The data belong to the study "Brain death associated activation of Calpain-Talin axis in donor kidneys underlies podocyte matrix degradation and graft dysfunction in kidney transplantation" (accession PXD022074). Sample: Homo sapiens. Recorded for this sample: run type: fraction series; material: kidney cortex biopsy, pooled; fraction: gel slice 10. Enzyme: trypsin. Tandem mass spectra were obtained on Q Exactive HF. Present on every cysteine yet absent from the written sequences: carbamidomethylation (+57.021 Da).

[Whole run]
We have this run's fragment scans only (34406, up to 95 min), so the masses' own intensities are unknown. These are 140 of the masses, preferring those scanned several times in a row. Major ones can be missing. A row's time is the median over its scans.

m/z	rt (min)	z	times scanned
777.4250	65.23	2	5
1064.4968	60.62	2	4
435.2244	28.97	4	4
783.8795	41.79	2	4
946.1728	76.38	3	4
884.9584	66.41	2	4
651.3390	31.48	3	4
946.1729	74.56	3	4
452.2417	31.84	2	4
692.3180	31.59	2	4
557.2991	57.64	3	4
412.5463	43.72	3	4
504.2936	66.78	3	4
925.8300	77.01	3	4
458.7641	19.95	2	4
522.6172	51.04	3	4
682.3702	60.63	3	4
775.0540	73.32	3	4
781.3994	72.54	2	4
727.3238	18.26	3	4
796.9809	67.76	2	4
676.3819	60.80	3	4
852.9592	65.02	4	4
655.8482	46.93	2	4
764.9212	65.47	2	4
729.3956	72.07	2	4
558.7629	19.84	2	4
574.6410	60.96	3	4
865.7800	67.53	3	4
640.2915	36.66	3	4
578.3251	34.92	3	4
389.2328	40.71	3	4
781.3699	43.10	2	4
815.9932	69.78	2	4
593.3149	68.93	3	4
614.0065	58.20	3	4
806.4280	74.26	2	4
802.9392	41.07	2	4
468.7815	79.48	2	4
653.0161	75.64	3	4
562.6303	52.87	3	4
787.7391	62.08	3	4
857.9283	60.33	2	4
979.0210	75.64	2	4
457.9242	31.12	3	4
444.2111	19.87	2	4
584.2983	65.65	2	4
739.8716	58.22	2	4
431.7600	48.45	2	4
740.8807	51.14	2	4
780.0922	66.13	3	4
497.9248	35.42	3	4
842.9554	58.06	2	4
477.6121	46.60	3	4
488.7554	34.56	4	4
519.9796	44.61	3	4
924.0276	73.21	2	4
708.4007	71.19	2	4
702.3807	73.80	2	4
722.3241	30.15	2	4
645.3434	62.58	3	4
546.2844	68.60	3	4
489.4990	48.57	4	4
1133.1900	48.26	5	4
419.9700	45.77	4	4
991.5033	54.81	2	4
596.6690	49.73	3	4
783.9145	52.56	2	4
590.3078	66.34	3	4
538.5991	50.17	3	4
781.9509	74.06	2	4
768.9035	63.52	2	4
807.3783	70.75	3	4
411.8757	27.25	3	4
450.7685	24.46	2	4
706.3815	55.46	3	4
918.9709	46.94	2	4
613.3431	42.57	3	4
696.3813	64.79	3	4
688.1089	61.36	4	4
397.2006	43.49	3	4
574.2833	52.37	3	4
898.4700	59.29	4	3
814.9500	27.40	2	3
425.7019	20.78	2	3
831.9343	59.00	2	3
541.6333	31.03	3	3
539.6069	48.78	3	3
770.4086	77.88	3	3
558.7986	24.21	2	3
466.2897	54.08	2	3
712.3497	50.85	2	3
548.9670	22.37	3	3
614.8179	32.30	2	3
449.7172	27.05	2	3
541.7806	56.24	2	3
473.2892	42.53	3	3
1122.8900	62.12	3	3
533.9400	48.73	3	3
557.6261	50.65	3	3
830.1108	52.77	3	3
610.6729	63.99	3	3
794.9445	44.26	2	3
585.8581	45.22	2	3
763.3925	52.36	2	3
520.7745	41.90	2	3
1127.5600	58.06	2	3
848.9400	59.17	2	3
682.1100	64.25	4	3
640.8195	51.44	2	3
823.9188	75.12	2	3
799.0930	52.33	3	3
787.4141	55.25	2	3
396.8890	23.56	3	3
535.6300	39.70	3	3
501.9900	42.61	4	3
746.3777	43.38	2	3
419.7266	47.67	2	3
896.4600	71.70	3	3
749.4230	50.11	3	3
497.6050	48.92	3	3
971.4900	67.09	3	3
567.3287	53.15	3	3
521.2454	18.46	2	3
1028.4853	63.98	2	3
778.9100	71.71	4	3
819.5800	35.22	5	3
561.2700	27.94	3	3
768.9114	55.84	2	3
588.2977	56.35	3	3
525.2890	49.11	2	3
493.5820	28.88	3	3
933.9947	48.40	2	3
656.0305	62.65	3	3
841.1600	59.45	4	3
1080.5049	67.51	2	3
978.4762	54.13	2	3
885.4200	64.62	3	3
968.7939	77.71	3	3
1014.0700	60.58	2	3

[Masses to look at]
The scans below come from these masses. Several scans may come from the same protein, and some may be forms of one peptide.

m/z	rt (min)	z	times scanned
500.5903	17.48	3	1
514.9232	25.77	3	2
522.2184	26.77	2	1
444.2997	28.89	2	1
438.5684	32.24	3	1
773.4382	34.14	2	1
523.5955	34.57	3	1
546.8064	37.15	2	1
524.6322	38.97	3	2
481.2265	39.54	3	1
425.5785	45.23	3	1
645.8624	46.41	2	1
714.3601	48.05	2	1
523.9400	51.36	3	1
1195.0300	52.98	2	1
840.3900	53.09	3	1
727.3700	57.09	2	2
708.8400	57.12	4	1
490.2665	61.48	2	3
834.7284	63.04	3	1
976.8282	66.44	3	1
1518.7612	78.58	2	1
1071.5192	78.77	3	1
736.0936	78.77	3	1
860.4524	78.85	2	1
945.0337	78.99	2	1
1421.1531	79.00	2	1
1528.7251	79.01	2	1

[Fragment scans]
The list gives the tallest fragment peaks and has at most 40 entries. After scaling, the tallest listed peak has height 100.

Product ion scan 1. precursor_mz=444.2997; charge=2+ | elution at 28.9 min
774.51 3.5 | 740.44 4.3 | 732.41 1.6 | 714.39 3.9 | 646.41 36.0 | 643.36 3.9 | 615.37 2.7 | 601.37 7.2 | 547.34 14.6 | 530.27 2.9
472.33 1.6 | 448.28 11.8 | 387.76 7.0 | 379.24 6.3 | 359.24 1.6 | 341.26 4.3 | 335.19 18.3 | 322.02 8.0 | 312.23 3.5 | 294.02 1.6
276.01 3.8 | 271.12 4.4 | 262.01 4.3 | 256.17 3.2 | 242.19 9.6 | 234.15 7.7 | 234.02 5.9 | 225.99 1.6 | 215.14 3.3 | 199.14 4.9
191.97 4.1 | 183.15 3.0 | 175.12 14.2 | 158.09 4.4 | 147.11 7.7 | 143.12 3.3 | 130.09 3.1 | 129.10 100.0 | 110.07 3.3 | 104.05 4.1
Hits: {"LKVVITSK": 0.99}
Annotated peaks:
129.10,y1-18
130.09,y1-17
147.11,y1
234.15,y2
242.19,b2
312.23,internal VVI
335.19,y3
341.26,b3
379.24,y7-17^2
387.76,y7^2
448.28,y4
547.34,y5
646.41,y6
774.51,y7

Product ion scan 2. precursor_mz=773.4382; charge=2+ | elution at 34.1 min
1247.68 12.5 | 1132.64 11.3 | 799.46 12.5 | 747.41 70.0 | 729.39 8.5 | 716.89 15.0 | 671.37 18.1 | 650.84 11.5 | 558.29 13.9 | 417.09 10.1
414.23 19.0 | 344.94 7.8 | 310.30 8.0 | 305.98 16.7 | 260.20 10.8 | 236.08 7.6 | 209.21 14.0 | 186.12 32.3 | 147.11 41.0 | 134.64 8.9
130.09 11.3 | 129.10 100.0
Hits: {"LGKDSGLKPFEQVK": 0.99}
Annotated peaks:
129.10,y1-18
130.09,y1-17
147.11,y1
186.12,internal GK
414.23,b4
558.29,b6
650.84,b12^2
671.37,b7
716.89,y13^2
729.39,y6-18
747.41,y6
799.46,b8
1132.64,y10
1247.68,y11

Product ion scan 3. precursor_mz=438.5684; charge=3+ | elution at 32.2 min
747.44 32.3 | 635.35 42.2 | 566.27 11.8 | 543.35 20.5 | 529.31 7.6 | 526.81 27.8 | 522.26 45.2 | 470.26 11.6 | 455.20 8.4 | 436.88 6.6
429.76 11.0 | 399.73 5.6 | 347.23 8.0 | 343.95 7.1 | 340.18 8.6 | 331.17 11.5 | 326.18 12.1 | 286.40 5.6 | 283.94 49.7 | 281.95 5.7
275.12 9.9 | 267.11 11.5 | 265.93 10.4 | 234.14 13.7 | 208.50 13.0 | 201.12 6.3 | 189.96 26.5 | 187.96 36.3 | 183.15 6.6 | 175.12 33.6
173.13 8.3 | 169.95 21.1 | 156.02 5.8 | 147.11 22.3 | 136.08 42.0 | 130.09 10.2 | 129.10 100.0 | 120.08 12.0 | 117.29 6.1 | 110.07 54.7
Hits: {"HEGNKIIAFER": 0.90}
Annotated peaks:
110.07,immonium H
120.08,immonium F
175.12,y1
267.11,b2
275.12,b5-17^2
331.17,b6-18^2
340.18,b6^2
522.26,y4
566.27,b5
635.35,y5

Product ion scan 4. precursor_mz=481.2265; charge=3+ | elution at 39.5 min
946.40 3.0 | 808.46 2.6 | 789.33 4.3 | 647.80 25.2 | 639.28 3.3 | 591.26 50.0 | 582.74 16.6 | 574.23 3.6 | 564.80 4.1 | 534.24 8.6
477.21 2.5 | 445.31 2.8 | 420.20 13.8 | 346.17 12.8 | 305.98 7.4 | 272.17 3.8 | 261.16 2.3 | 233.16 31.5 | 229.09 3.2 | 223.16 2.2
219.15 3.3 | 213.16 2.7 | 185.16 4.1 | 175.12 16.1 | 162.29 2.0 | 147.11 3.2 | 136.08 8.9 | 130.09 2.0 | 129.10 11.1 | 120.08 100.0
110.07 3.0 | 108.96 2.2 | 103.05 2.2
Hits: {"FLNNFDRDMNR": 0.99}
Annotated peaks:
120.08,immonium F
175.12,y1
229.09,internal NN
233.16,a2
261.16,b2
346.17,y5^2
420.20,y3
477.21,y7^2
534.24,y8^2
582.74,y9-17^2
591.26,y9^2
639.28,y10-17^2
647.80,y10^2
789.33,y6-17

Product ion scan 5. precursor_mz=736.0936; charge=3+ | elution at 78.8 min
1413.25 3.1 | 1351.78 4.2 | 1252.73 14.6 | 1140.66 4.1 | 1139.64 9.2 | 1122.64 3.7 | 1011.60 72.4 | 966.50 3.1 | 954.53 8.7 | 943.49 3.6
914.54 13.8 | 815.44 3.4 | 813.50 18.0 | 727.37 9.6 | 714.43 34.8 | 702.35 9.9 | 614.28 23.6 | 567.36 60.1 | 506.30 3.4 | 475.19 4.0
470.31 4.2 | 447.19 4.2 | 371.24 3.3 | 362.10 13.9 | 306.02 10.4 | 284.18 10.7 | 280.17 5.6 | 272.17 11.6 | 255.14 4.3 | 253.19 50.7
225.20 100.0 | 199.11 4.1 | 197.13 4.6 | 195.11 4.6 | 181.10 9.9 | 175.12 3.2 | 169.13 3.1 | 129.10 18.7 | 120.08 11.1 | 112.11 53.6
Hits: {"[Delta:H(2)C(2)]-LLMDDLKVLQPTVFPVVPR": 0.90}
Annotated peaks:
112.11,a1
120.08,immonium F
169.13,internal PV-28
175.12,y1
181.10,internal PT-18
197.13,internal PV
199.11,internal PT
225.20,a2
253.19,b2
255.14,y2-17
272.17,y2
284.18,y5^2
362.10,internal MDD
371.24,y3
470.31,y4
475.19,internal LMDD
506.30,y9^2
567.36,y5
614.28,b5
714.43,y6
727.37,b6
813.50,y7
914.54,y8
954.53,b8
1011.60,y9
1122.64,y10-17
1139.64,y10
1252.73,y11

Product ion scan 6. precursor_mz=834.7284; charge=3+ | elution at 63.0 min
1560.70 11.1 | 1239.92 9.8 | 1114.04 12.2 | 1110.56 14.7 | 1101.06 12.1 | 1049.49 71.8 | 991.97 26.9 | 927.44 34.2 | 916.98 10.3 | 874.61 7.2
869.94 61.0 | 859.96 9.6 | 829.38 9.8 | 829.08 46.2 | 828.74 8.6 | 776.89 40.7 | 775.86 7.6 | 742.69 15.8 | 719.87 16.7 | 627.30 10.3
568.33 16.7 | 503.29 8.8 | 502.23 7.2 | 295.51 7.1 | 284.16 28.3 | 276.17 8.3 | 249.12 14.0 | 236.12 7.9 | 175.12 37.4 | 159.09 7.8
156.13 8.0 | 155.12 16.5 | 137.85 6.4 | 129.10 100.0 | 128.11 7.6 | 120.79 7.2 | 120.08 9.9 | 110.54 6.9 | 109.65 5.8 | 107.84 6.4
Hits: {"EFKDEDWNMGDIVYTLTNRR": 0.90}
Annotated peaks:
120.08,immonium F
159.09,immonium W
175.12,y1
249.12,a2
276.17,internal FK
502.23,b4-18
568.33,y9^2
719.87,y12^2
742.69,y18^3
776.89,y13^2
828.74,prec-18^3
869.94,y14^2
927.44,y15^2
991.97,y16^2
1049.49,y17^2

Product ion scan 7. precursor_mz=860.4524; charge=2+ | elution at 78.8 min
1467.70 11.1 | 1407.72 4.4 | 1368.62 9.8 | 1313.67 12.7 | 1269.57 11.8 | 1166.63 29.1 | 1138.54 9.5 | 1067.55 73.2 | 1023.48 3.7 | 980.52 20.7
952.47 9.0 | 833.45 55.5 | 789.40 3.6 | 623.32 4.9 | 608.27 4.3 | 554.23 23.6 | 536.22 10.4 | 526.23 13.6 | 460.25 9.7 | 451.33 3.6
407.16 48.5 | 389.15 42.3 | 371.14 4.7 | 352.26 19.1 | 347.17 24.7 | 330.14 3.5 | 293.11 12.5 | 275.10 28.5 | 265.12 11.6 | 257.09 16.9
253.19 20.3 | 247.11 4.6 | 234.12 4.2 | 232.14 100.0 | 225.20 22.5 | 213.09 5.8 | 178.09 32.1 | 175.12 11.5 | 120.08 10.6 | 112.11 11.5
Hits: {"[Delta:H(2)C(2)]-IIVVMDAYGSELVER": 0.85}
Annotated peaks:
112.11,a1
175.12,y1
225.20,a2
253.19,b2
352.26,b3
451.33,b4
789.40,y7
952.47,y8
1138.54,y10
1269.57,y11
1368.62,y12
1467.70,y13

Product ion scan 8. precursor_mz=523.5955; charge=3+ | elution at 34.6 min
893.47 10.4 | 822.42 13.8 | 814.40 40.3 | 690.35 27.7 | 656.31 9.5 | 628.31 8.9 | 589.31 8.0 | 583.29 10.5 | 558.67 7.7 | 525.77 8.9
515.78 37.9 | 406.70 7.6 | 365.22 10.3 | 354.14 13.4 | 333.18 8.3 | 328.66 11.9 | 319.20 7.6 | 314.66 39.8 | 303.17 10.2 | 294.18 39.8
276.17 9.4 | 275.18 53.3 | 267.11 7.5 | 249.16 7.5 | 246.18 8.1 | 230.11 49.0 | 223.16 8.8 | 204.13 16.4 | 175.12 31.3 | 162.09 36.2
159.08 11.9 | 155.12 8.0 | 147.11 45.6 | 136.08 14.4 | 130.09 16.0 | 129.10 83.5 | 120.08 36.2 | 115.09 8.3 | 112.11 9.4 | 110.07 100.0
Hits: {"[Delta:H(2)C(2)]-IYESHVGISSHEGK": 0.85}
Annotated peaks:
110.07,immonium H
112.11,a1
129.10,y1-18
130.09,y1-17
136.08,immonium Y
147.11,y1
204.13,y2
275.18,a2
303.17,b2
328.66,b5^2
333.18,y3
354.14,internal ESH
406.70,b7^2
525.77,y10^2
628.31,a5
656.31,b5
814.40,y8

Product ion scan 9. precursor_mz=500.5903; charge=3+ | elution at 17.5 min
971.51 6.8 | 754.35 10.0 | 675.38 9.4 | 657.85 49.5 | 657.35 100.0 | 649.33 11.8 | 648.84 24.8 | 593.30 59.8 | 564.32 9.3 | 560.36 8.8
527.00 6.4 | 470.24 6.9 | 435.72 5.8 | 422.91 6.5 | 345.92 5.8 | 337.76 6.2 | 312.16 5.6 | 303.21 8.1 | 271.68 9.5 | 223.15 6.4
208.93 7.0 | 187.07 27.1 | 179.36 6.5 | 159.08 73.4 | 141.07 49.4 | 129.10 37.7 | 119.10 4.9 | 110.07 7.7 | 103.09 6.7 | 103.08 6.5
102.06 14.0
Hits: {"GEGERPAQN[Deamidated]EKRK": 0.85}
Annotated peaks:
102.06,immonium E
129.10,y1-18
159.08,a2
187.07,b2
271.68,y4-18^2
303.21,y2
560.36,y4
564.32,y9^2
648.84,y11-17^2
657.35,y11^2
675.38,y5

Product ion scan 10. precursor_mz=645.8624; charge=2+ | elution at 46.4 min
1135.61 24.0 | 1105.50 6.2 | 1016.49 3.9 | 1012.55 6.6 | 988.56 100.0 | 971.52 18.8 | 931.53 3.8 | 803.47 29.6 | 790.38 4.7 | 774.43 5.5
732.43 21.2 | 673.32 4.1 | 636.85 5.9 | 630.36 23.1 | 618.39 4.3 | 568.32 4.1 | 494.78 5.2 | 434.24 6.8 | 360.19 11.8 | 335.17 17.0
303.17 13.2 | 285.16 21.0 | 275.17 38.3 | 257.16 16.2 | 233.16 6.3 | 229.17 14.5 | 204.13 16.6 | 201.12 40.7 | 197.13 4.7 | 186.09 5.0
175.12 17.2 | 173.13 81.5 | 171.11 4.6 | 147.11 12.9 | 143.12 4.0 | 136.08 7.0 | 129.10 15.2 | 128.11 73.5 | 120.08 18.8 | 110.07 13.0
Hits: {"[Acetyl]-IFGQANTTLKR": 0.75}
Annotated peaks:
120.08,immonium F
128.11,a1
175.12,y1
186.09,internal GQ
275.17,a2
285.16,b2-18
303.17,b2
360.19,b3
494.78,y9^2
568.32,y10^2
618.39,y5
636.85,prec-18^2
673.32,b6
732.43,y6
803.47,y7
931.53,y8
971.52,y9-17
988.56,y9
1135.61,y10

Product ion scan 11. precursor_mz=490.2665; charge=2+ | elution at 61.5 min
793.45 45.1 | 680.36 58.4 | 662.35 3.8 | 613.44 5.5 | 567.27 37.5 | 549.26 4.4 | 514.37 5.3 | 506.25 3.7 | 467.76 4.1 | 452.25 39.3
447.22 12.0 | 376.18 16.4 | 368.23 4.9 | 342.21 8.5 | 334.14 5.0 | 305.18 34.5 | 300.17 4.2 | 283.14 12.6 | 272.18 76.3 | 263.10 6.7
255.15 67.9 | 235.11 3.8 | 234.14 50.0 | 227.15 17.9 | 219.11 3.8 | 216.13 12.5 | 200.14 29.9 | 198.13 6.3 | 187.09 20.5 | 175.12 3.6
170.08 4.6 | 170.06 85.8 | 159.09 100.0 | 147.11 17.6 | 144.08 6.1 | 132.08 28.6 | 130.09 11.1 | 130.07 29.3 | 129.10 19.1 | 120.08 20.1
Hits: {"WLLDFASK": 0.99}
Annotated peaks:
120.08,immonium F
129.10,y1-18
130.09,y1-17
147.11,y1
159.09,immonium W
216.13,y2-18
219.11,internal FA
234.14,y2
235.11,internal DF-28
263.10,internal DF
272.18,a2
300.17,b2
305.18,y3
334.14,internal DFA
342.21,internal LLD
376.18,internal LDF
447.22,internal LDFA
452.25,y4
549.26,y5-18
567.27,y5
662.35,y6-18
680.36,y6
793.45,y7

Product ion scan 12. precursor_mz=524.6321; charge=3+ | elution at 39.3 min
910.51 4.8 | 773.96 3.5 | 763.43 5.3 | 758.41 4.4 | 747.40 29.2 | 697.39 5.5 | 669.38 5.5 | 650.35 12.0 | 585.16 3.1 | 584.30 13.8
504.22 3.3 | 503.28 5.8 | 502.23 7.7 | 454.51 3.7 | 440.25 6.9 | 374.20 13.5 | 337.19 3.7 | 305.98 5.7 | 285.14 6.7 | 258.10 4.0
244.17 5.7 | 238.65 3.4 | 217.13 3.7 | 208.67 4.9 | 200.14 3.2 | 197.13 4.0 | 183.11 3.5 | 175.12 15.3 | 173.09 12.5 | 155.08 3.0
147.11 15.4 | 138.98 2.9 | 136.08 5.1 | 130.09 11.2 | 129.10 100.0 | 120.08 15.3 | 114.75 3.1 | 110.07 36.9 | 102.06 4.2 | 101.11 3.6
Against scan 2, this peptide measures about 26.01 Da heavier. The peaks in common include scan 2's y1 and y6. Moved by the same mass: scan 2's b4 to 440.25, b6 to 584.30, b7 to 697.39.
Hits: {"[Delta:H(2)C(2)]-LGKDSGLKPFEQVK": 0.90}
Annotated peaks:
101.11,immonium K
102.06,immonium E
120.08,immonium F
129.10,y1-18
130.09,y1-17
147.11,y1
197.13,b2
374.20,y6^2
440.25,b4
502.23,internal PFEQ
503.28,y4
584.30,b6
650.35,y5
697.39,b7
747.40,y6

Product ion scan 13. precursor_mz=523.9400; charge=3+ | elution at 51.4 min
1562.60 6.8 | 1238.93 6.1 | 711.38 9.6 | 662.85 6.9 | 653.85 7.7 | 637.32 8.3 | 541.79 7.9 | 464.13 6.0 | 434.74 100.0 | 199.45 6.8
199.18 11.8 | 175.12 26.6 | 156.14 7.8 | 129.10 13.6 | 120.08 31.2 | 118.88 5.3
Hits: {"M[Oxidation]PELVDFRQYVR at M+1": 0.90}
Annotated peaks:
120.08,immonium F
175.12,y1
434.74,y6^2
541.79,y8^2
637.32,b6-64
653.85,y10-18^2
662.85,y10^2
711.38,y11^2

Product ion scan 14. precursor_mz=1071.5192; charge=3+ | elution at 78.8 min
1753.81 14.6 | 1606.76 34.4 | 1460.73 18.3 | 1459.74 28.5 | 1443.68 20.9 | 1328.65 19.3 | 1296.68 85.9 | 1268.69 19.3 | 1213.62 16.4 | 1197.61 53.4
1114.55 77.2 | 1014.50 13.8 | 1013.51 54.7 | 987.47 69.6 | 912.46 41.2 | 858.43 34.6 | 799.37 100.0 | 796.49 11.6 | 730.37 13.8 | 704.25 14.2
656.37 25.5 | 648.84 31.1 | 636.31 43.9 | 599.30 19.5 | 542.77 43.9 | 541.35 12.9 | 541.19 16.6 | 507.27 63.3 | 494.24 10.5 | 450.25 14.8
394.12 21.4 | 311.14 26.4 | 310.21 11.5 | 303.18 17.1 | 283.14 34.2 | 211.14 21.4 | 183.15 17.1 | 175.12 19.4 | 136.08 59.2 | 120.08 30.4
Hits: {"RSALLDSDEPLVYFYDDVTTLYEGFQR": 0.99}
Annotated peaks:
120.08,immonium F
136.08,immonium Y
175.12,y1
183.15,internal PL-28
211.14,internal PL
283.14,internal YF-28
303.18,y2
310.21,internal PLV
311.14,internal YF
394.12,internal YDD
450.25,y3
494.24,b9^2
507.27,y4
541.19,internal FYDD
541.35,b5
542.77,b10^2
599.30,b11^2
636.31,y5
648.84,b12^2
656.37,b6
730.37,b13^2
799.37,y6
858.43,b8
912.46,y7
987.47,b9
1013.51,y8
1114.55,y9
1197.61,b11
1213.62,y10
1268.69,a12
1296.68,b12
1328.65,y11
1443.68,y12
1459.74,b13
1753.81,y14

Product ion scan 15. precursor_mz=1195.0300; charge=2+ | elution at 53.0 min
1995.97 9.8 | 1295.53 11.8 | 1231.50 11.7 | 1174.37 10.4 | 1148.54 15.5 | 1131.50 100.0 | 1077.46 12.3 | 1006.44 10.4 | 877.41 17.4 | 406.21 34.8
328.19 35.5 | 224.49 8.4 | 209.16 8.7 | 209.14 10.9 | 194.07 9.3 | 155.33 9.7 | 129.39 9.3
Hits: {"LVDVEEM[Oxidation]NYMAAEGEGEVCVK at M+1": 0.50, "LVDVEEMNYM[Oxidation]AAEGEGEVCVK at M+1": 0.35}
Annotated peaks under the best match:
328.19,b3
406.21,y3
877.41,y8
1006.44,y9
1131.50,y11-17
1148.54,y11

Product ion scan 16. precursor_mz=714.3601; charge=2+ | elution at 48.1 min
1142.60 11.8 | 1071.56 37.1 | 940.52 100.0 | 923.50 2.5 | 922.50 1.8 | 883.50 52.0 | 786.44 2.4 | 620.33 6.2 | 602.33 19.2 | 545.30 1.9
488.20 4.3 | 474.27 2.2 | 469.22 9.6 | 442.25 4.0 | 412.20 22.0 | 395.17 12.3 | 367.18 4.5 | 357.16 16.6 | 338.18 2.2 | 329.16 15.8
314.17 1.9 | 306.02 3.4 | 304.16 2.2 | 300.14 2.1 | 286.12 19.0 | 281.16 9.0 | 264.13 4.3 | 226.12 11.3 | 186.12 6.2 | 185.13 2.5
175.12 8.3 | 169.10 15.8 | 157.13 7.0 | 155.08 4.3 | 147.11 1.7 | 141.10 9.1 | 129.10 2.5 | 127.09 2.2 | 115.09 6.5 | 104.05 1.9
Hits: {"MGPAMGPALGAGIER": 0.99}
Annotated peaks:
104.05,immonium M
127.09,internal GP-28
141.10,internal PA-28
155.08,internal GP
157.13,internal AL-28
169.10,internal PA
175.12,y1
185.13,internal AL
226.12,internal GPA
286.12,b3
300.14,internal PAM
304.16,y2
329.16,a4
357.16,b4
442.25,y9^2
474.27,y4
488.20,b5
545.30,y5
602.33,y6
620.33,y13^2
786.44,y8
883.50,y9
923.50,y10-17
940.52,y10
1071.56,y11
1142.60,y12

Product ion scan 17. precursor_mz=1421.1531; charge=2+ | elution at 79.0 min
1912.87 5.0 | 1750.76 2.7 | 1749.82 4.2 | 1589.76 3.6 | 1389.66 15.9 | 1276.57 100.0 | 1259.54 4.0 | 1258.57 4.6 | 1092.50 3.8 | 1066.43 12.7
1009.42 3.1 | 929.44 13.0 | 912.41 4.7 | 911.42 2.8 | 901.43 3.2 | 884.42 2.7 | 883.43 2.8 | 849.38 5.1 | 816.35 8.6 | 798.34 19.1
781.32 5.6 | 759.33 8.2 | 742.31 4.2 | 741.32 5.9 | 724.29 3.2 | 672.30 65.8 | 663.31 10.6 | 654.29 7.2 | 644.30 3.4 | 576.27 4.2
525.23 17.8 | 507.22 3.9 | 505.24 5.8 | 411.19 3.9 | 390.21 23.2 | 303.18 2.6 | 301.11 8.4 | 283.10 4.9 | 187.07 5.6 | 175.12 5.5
Hits: {"[Gln->pyro-Glu]-QLGENFSGIYCSLLPLGCWSADSQR": 0.99}
Annotated peaks:
175.12,y1
187.07,internal GE
283.10,internal GEN-18
301.11,internal GEN
303.18,y2
390.21,y3
411.19,b4
505.24,y4
507.22,b5-18
525.23,b5
576.27,y5
644.30,a6
654.29,b6-18
663.31,y6
672.30,b6
741.32,b7-18
759.33,b7
798.34,b8-18
816.35,b8
849.38,y7
911.42,b9-18
912.41,b9-17
929.44,b9
1009.42,y8
1066.43,y9
1092.50,b10
1258.57,y11-18
1259.54,y11-17
1276.57,y11
1389.66,y12
1749.82,y15
1912.87,y16

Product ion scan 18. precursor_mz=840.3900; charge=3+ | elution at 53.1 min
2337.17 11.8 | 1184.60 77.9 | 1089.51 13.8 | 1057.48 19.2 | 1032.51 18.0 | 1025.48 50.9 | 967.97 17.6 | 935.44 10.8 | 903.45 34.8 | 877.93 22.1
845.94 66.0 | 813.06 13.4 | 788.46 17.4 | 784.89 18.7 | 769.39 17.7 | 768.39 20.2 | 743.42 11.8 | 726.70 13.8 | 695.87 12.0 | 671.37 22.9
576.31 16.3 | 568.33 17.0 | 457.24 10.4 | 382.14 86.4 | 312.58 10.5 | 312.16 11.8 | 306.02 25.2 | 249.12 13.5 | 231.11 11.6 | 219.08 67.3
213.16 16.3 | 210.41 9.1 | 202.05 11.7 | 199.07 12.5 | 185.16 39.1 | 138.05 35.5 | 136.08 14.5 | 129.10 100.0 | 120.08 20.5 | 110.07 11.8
Hits: {"EFKDEDWNM[Oxidation]GDIVYTLTNRR at M+1": 0.90}
Annotated peaks:
120.08,immonium F
136.08,immonium Y
249.12,a2
568.33,y9^2
743.42,y6-17
784.89,y13^2
877.93,y14^2
903.45,y15-64^2
935.44,y15^2
1025.48,y17-64^2
1057.48,y17^2

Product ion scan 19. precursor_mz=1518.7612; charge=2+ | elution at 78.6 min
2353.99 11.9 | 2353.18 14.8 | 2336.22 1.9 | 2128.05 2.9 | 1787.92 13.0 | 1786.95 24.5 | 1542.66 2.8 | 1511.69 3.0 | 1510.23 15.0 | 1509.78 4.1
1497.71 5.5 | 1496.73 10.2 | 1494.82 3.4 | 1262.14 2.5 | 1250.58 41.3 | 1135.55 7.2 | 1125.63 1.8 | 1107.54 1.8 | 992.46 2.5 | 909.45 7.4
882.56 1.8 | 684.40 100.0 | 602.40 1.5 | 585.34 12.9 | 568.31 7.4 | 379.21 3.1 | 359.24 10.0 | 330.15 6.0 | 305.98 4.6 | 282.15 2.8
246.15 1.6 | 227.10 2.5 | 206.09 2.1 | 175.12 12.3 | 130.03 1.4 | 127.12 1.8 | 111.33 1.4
Hits: {"[Acetyl]-AAPMTPAARPEDYEAALNAALADVPELAR": 0.90}
Annotated peaks:
175.12,y1
227.10,internal PE
246.15,y2
282.15,b3
330.15,internal PMT
359.24,y3
568.31,y5-17
585.34,y5
684.40,y6
909.45,b9
1125.63,y11
1135.55,b11
1250.58,b12
1262.14,y24^2
1494.82,y15
1509.78,prec-18^2
1510.23,prec-17^2
1786.95,y17
2128.05,y20

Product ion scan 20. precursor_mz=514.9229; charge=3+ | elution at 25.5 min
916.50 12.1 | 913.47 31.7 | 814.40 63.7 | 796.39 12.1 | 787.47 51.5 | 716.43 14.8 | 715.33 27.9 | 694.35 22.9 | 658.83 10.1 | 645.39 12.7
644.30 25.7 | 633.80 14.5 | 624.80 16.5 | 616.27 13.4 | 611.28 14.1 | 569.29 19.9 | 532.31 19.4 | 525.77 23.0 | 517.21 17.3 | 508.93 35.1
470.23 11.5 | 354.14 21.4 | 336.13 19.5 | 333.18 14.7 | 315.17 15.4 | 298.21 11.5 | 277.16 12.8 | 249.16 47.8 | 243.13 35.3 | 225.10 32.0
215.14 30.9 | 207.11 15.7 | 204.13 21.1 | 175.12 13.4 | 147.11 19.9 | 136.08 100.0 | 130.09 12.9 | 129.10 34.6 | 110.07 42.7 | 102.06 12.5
Relative to scan 8, this peptide measures about 26.02 Da lighter. Shared peaks include scan 8's y1, y2, y3, y8 and y10^2. Moved by the same mass: that scan's b2 to 277.16.
Hits: {"IYESHVGISSHEGK": 0.99}
Annotated peaks:
102.06,immonium E
110.07,immonium H
129.10,y1-18
130.09,y1-17
136.08,immonium Y
147.11,y1
204.13,y2
225.10,internal SH
249.16,a2
277.16,b2
315.17,y3-18
333.18,y3
336.13,internal ESH-18
354.14,internal ESH
470.23,y4
517.21,internal YESH
525.77,y10^2
569.29,y11^2
624.80,y12-18^2
633.80,y12^2
644.30,y6
715.33,y13^2
796.39,y8-18
814.40,y8
913.47,y9
Looks chimeric with: LEAALGEAKK, charge 2, m/z 515.30; its peaks: b2 243.13, y5 532.31, y6 645.39, y7 716.43, y8 787.47

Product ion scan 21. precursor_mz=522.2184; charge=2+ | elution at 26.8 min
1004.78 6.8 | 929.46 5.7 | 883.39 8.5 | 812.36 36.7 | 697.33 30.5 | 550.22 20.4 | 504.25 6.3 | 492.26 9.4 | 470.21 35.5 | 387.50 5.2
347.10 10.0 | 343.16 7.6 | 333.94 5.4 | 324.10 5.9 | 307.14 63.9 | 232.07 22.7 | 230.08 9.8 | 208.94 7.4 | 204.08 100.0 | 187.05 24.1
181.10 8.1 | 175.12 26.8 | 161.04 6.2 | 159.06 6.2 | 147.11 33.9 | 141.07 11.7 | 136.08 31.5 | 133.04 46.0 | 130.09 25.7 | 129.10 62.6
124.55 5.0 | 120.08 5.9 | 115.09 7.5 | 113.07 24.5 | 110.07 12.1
Hits: {"CADGGLYCK": 0.99}
Annotated peaks:
129.10,y1-18
130.09,y1-17
133.04,a1
136.08,immonium Y
147.11,y1
204.08,a2
230.08,internal DGG
232.07,b2
307.14,y2
324.10,internal YC
343.16,internal DGGL
347.10,b3
470.21,y3
697.33,y6
812.36,y7
883.39,y8

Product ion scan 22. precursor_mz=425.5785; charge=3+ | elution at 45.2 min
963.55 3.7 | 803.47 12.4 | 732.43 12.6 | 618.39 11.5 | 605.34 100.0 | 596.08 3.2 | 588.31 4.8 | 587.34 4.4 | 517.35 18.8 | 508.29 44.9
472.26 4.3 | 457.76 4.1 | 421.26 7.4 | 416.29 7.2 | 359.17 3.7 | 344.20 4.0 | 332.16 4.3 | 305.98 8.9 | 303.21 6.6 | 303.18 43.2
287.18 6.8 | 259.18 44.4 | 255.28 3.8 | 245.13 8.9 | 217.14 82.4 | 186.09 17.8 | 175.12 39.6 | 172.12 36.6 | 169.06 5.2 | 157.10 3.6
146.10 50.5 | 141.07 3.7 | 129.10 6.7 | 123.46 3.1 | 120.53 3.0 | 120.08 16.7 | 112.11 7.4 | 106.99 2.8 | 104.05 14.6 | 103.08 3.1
Hits: {"[Delta:H(2)C(2)]-IFGQANTTLKR": 0.85}
Annotated peaks:
112.11,a1
120.08,immonium F
175.12,y1
259.18,y4^2
287.18,b2
303.21,y2
344.20,b3
416.29,y3
457.76,y8-17^2
472.26,b4
517.35,y4
618.39,y5
732.43,y6
803.47,y7

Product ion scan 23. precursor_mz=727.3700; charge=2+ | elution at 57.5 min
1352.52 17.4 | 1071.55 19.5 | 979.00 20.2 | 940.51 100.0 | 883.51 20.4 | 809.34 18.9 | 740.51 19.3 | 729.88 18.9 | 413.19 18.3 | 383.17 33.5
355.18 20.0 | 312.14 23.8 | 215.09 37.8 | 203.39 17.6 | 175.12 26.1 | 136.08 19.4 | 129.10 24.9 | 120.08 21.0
Hits: {"[Delta:H(2)C(2)]-MGPAMGPALGAGIER": 0.40}
Annotated peaks:
175.12,y1
215.09,b2
312.14,b3
355.18,a4
383.17,b4
883.51,y9
940.51,y10
1071.55,y11

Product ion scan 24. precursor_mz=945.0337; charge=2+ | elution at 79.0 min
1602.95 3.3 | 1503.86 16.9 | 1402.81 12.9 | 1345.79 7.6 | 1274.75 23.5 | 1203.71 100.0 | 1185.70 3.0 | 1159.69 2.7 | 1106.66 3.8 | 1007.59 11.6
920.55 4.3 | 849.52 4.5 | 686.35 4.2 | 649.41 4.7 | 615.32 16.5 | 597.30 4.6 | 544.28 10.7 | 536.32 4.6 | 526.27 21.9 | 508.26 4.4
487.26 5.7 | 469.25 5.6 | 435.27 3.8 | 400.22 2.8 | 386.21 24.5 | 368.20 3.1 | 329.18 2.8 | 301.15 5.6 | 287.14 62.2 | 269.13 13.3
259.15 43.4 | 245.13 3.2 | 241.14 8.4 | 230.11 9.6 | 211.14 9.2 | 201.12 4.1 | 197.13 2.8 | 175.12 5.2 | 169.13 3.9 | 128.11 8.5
Hits: {"[Delta:H(2)C(2)]-LM[Oxidation]VTGAAPVSATVLTFLR": 0.85}
Annotated peaks:
169.13,internal PV-28
175.12,y1
197.13,internal PV
201.12,internal VT
230.11,internal TGA
259.15,a2
269.13,b2-18
287.14,b2
301.15,internal TGAA
329.18,internal VTGA
368.20,b3-18
386.21,b3
435.27,y3
469.25,b4-18
487.26,b4
526.27,b5-18
536.32,y4
544.28,b5
597.30,b6-18
615.32,b6
649.41,y5
686.35,b7
849.52,y7
920.55,y8
1007.59,y9
1106.66,y10
1185.70,y11-18
1203.71,y11
1274.75,y12
1345.79,y13
1402.81,y14
1503.86,y15

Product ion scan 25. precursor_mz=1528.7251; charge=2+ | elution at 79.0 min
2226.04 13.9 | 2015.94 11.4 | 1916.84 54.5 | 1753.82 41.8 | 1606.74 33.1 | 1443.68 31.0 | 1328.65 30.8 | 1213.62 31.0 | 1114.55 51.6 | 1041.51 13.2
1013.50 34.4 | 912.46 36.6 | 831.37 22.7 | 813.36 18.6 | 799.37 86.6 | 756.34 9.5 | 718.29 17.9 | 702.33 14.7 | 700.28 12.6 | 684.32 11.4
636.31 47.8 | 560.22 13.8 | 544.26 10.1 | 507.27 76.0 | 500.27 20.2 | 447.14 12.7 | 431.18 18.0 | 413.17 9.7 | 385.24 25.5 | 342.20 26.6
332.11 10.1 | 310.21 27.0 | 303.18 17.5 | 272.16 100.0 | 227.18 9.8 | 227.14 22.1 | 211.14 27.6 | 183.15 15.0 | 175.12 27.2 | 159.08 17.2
Against scan 14, this peptide measures about 156.10 Da lighter. Recurring here: scan 14's y6, y7, y8, y9, y10, y11, y12 and y14. Shifted by that mass: that scan's b5 to 385.24 (b4 here), b6 to 500.27 (b5 here), b8 to 702.33 (b7 here), b9 to 831.37 (b8 here), b11 to 1041.51 (b10 here).
Hits: {"SALLDSDEPLVYFYDDVTTLYEGFQR": 0.99}
Annotated peaks:
159.08,b2
175.12,y1
183.15,internal PL-28
211.14,internal PL
227.18,internal LL
272.16,b3
303.18,y2
310.21,internal PLV
332.11,internal SDE
342.20,internal LLD
385.24,b4
431.18,internal LDSD
447.14,internal DSDE
500.27,b5
507.27,y4
636.31,y5
684.32,b7-18
702.33,b7
799.37,y6
813.36,b8-18
831.37,b8
912.46,y7
1013.50,y8
1041.51,b10
1114.55,y9
1213.62,y10
1328.65,y11
1443.68,y12
1606.74,y13
1753.82,y14
2015.94,y16

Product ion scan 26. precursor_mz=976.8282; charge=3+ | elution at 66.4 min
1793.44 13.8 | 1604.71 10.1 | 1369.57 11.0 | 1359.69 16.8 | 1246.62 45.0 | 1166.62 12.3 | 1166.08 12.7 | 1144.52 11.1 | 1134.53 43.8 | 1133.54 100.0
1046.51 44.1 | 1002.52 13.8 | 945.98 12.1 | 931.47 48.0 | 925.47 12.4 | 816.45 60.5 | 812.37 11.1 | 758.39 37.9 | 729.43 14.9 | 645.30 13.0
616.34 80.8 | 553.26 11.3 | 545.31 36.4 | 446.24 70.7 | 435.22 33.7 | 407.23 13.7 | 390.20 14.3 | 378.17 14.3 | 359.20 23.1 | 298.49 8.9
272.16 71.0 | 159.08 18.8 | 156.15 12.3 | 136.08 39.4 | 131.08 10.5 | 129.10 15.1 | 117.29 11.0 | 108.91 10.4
Hits: {"SALYYVDLIGGKCELLSDDSLAVSSPR": 0.99}
Annotated peaks:
131.08,a2
136.08,immonium Y
159.08,b2
272.16,b3
359.20,y3
378.17,internal YVD
407.23,a4
435.22,b4
446.24,y4
545.31,y5
616.34,y6
729.43,y7
812.37,b7
816.45,y8
925.47,b8
931.47,y9
945.98,y18^2
1002.52,y19^2
1046.51,y10
1133.54,y11
1166.08,y22^2
1246.62,y12
1359.69,y13

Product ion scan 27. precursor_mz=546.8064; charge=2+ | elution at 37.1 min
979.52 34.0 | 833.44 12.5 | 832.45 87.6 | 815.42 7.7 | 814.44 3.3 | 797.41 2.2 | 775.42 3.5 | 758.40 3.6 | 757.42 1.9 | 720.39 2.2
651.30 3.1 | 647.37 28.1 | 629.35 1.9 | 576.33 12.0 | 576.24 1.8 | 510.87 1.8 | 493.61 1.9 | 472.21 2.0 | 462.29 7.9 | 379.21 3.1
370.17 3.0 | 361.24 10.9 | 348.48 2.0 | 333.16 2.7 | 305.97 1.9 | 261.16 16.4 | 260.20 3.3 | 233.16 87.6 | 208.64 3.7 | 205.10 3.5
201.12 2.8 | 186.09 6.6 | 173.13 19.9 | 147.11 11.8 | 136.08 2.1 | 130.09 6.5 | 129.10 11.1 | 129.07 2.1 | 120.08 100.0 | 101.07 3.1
Hits: {"IFGQANTTLK": 0.99}
Annotated peaks:
101.07,immonium Q
120.08,immonium F
129.10,y1-18
130.09,y1-17
147.11,y1
186.09,internal GQ
205.10,internal FG
233.16,a2
260.20,y2
261.16,b2
361.24,y3
379.21,y7-18^2
462.29,y4
576.33,y5
647.37,y6
757.42,y7-18
758.40,y7-17
775.42,y7
814.44,y8-18
815.42,y8-17
832.45,y8
979.52,y9

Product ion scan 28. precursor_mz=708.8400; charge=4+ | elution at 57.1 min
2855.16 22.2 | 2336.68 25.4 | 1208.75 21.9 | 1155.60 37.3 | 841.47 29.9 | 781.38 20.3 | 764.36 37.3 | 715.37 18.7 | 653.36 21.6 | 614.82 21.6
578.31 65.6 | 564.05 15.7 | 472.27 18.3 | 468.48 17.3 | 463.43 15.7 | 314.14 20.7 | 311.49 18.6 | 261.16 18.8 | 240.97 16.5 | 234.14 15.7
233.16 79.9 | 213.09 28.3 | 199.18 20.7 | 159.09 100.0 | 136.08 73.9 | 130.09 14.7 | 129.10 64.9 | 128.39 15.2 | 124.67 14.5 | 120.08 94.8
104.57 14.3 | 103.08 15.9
Hits: {"KPDQAIKGDQFVFYEDWGENMVSK at M+1": 0.90}
Annotated peaks:
120.08,immonium F
129.10,y1-18
130.09,y1-17
136.08,immonium Y
159.09,immonium W
213.09,internal PD
234.14,y2
261.16,b7^3
578.31,y5
614.82,b11^2
653.36,b6
764.36,y7

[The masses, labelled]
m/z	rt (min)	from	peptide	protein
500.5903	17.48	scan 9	GEGERPAQN[Deamidated]EKRK	HNRNPM
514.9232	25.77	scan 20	IYESHVGISSHEGK	GBE1
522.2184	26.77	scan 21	CADGGLYCK	GBE1
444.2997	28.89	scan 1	LKVVITSK	GBE1
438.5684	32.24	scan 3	HEGNKIIAFER	GBE1
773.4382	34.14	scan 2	LGKDSGLKPFEQVK	ACSL1
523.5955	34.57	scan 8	[Delta:H(2)C(2)]-IYESHVGISSHEGK	GBE1
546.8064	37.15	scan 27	IFGQANTTLK	ACSL1
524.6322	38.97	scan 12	[Delta:H(2)C(2)]-LGKDSGLKPFEQVK	ACSL1
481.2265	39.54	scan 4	FLNNFDRDMNR	GBE1
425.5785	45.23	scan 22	[Delta:H(2)C(2)]-IFGQANTTLKR	ACSL1
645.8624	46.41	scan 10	[Acetyl]-IFGQANTTLKR (uncertain)	ACSL1, if the peptide is right
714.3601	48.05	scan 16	MGPAMGPALGAGIER	HNRNPM
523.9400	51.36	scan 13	M[Oxidation]PELVDFRQYVR at M+1	ACSL1
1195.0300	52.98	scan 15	LVDVEEM[Oxidation]NYMAAEGEGEVCVK at M+1 (site uncertain)	ACSL1
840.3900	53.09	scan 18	EFKDEDWNM[Oxidation]GDIVYTLTNRR at M+1	GBE1
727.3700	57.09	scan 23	[Delta:H(2)C(2)]-MGPAMGPALGAGIER (only a guess)	HNRNPM, if the peptide is right
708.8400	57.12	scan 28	KPDQAIKGDQFVFYEDWGENMVSK at M+1	APEH
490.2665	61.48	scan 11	WLLDFASK	ACSL1
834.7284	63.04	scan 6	EFKDEDWNMGDIVYTLTNRR	GBE1
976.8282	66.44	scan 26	SALYYVDLIGGKCELLSDDSLAVSSPR	APEH
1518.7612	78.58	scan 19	[Acetyl]-AAPMTPAARPEDYEAALNAALADVPELAR	GBE1
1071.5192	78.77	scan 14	RSALLDSDEPLVYFYDDVTTLYEGFQR	ACSL1
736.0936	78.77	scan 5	[Delta:H(2)C(2)]-LLMDDLKVLQPTVFPVVPR	ACSL1
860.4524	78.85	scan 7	[Delta:H(2)C(2)]-IIVVMDAYGSELVER	ACSL1
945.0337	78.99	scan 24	[Delta:H(2)C(2)]-LM[Oxidation]VTGAAPVSATVLTFLR	ACSL1
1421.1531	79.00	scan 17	[Gln->pyro-Glu]-QLGENFSGIYCSLLPLGCWSADSQR	APEH
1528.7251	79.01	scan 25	SALLDSDEPLVYFYDDVTTLYEGFQR	ACSL1

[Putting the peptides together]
- Scans 1, 3, 4, 6, 8, 18, 19, 20 and 21: 7 peptides of 1,4-alpha-glucan-branching enzyme (GBE1, Q04446). These scans cover residues 2-30, 81-89, 142-149, 199-212, 449-468, 579-589 and 608-618 of its 702 residues.
- Scans 2, 5, 7, 11, 12, 13, 14, 15, 22, 24, 25 and 27: 11 peptides of Long-chain-fatty-acid--CoA ligase 1 (ACSL1, P33121). These scans cover residues 12-23, 72-98, 223-237, 350-368, 377-395, 430-447, 491-511 and 641-654 of its 698 residues. Scan 10 may belong here too.
- Scans 9 and 16: 2 peptides of Heterogeneous nuclear ribonucleoprotein M (HNRNPM, P52272). These scans cover residues 38-50 and 592-606 of its 730 residues. Scan 23 may belong here too.
- Scans 17, 26 and 28: 3 peptides of Acylamino-acid-releasing enzyme (APEH, P13798). These scans cover residues 196-219, 280-306 and 351-375 of its 732 residues.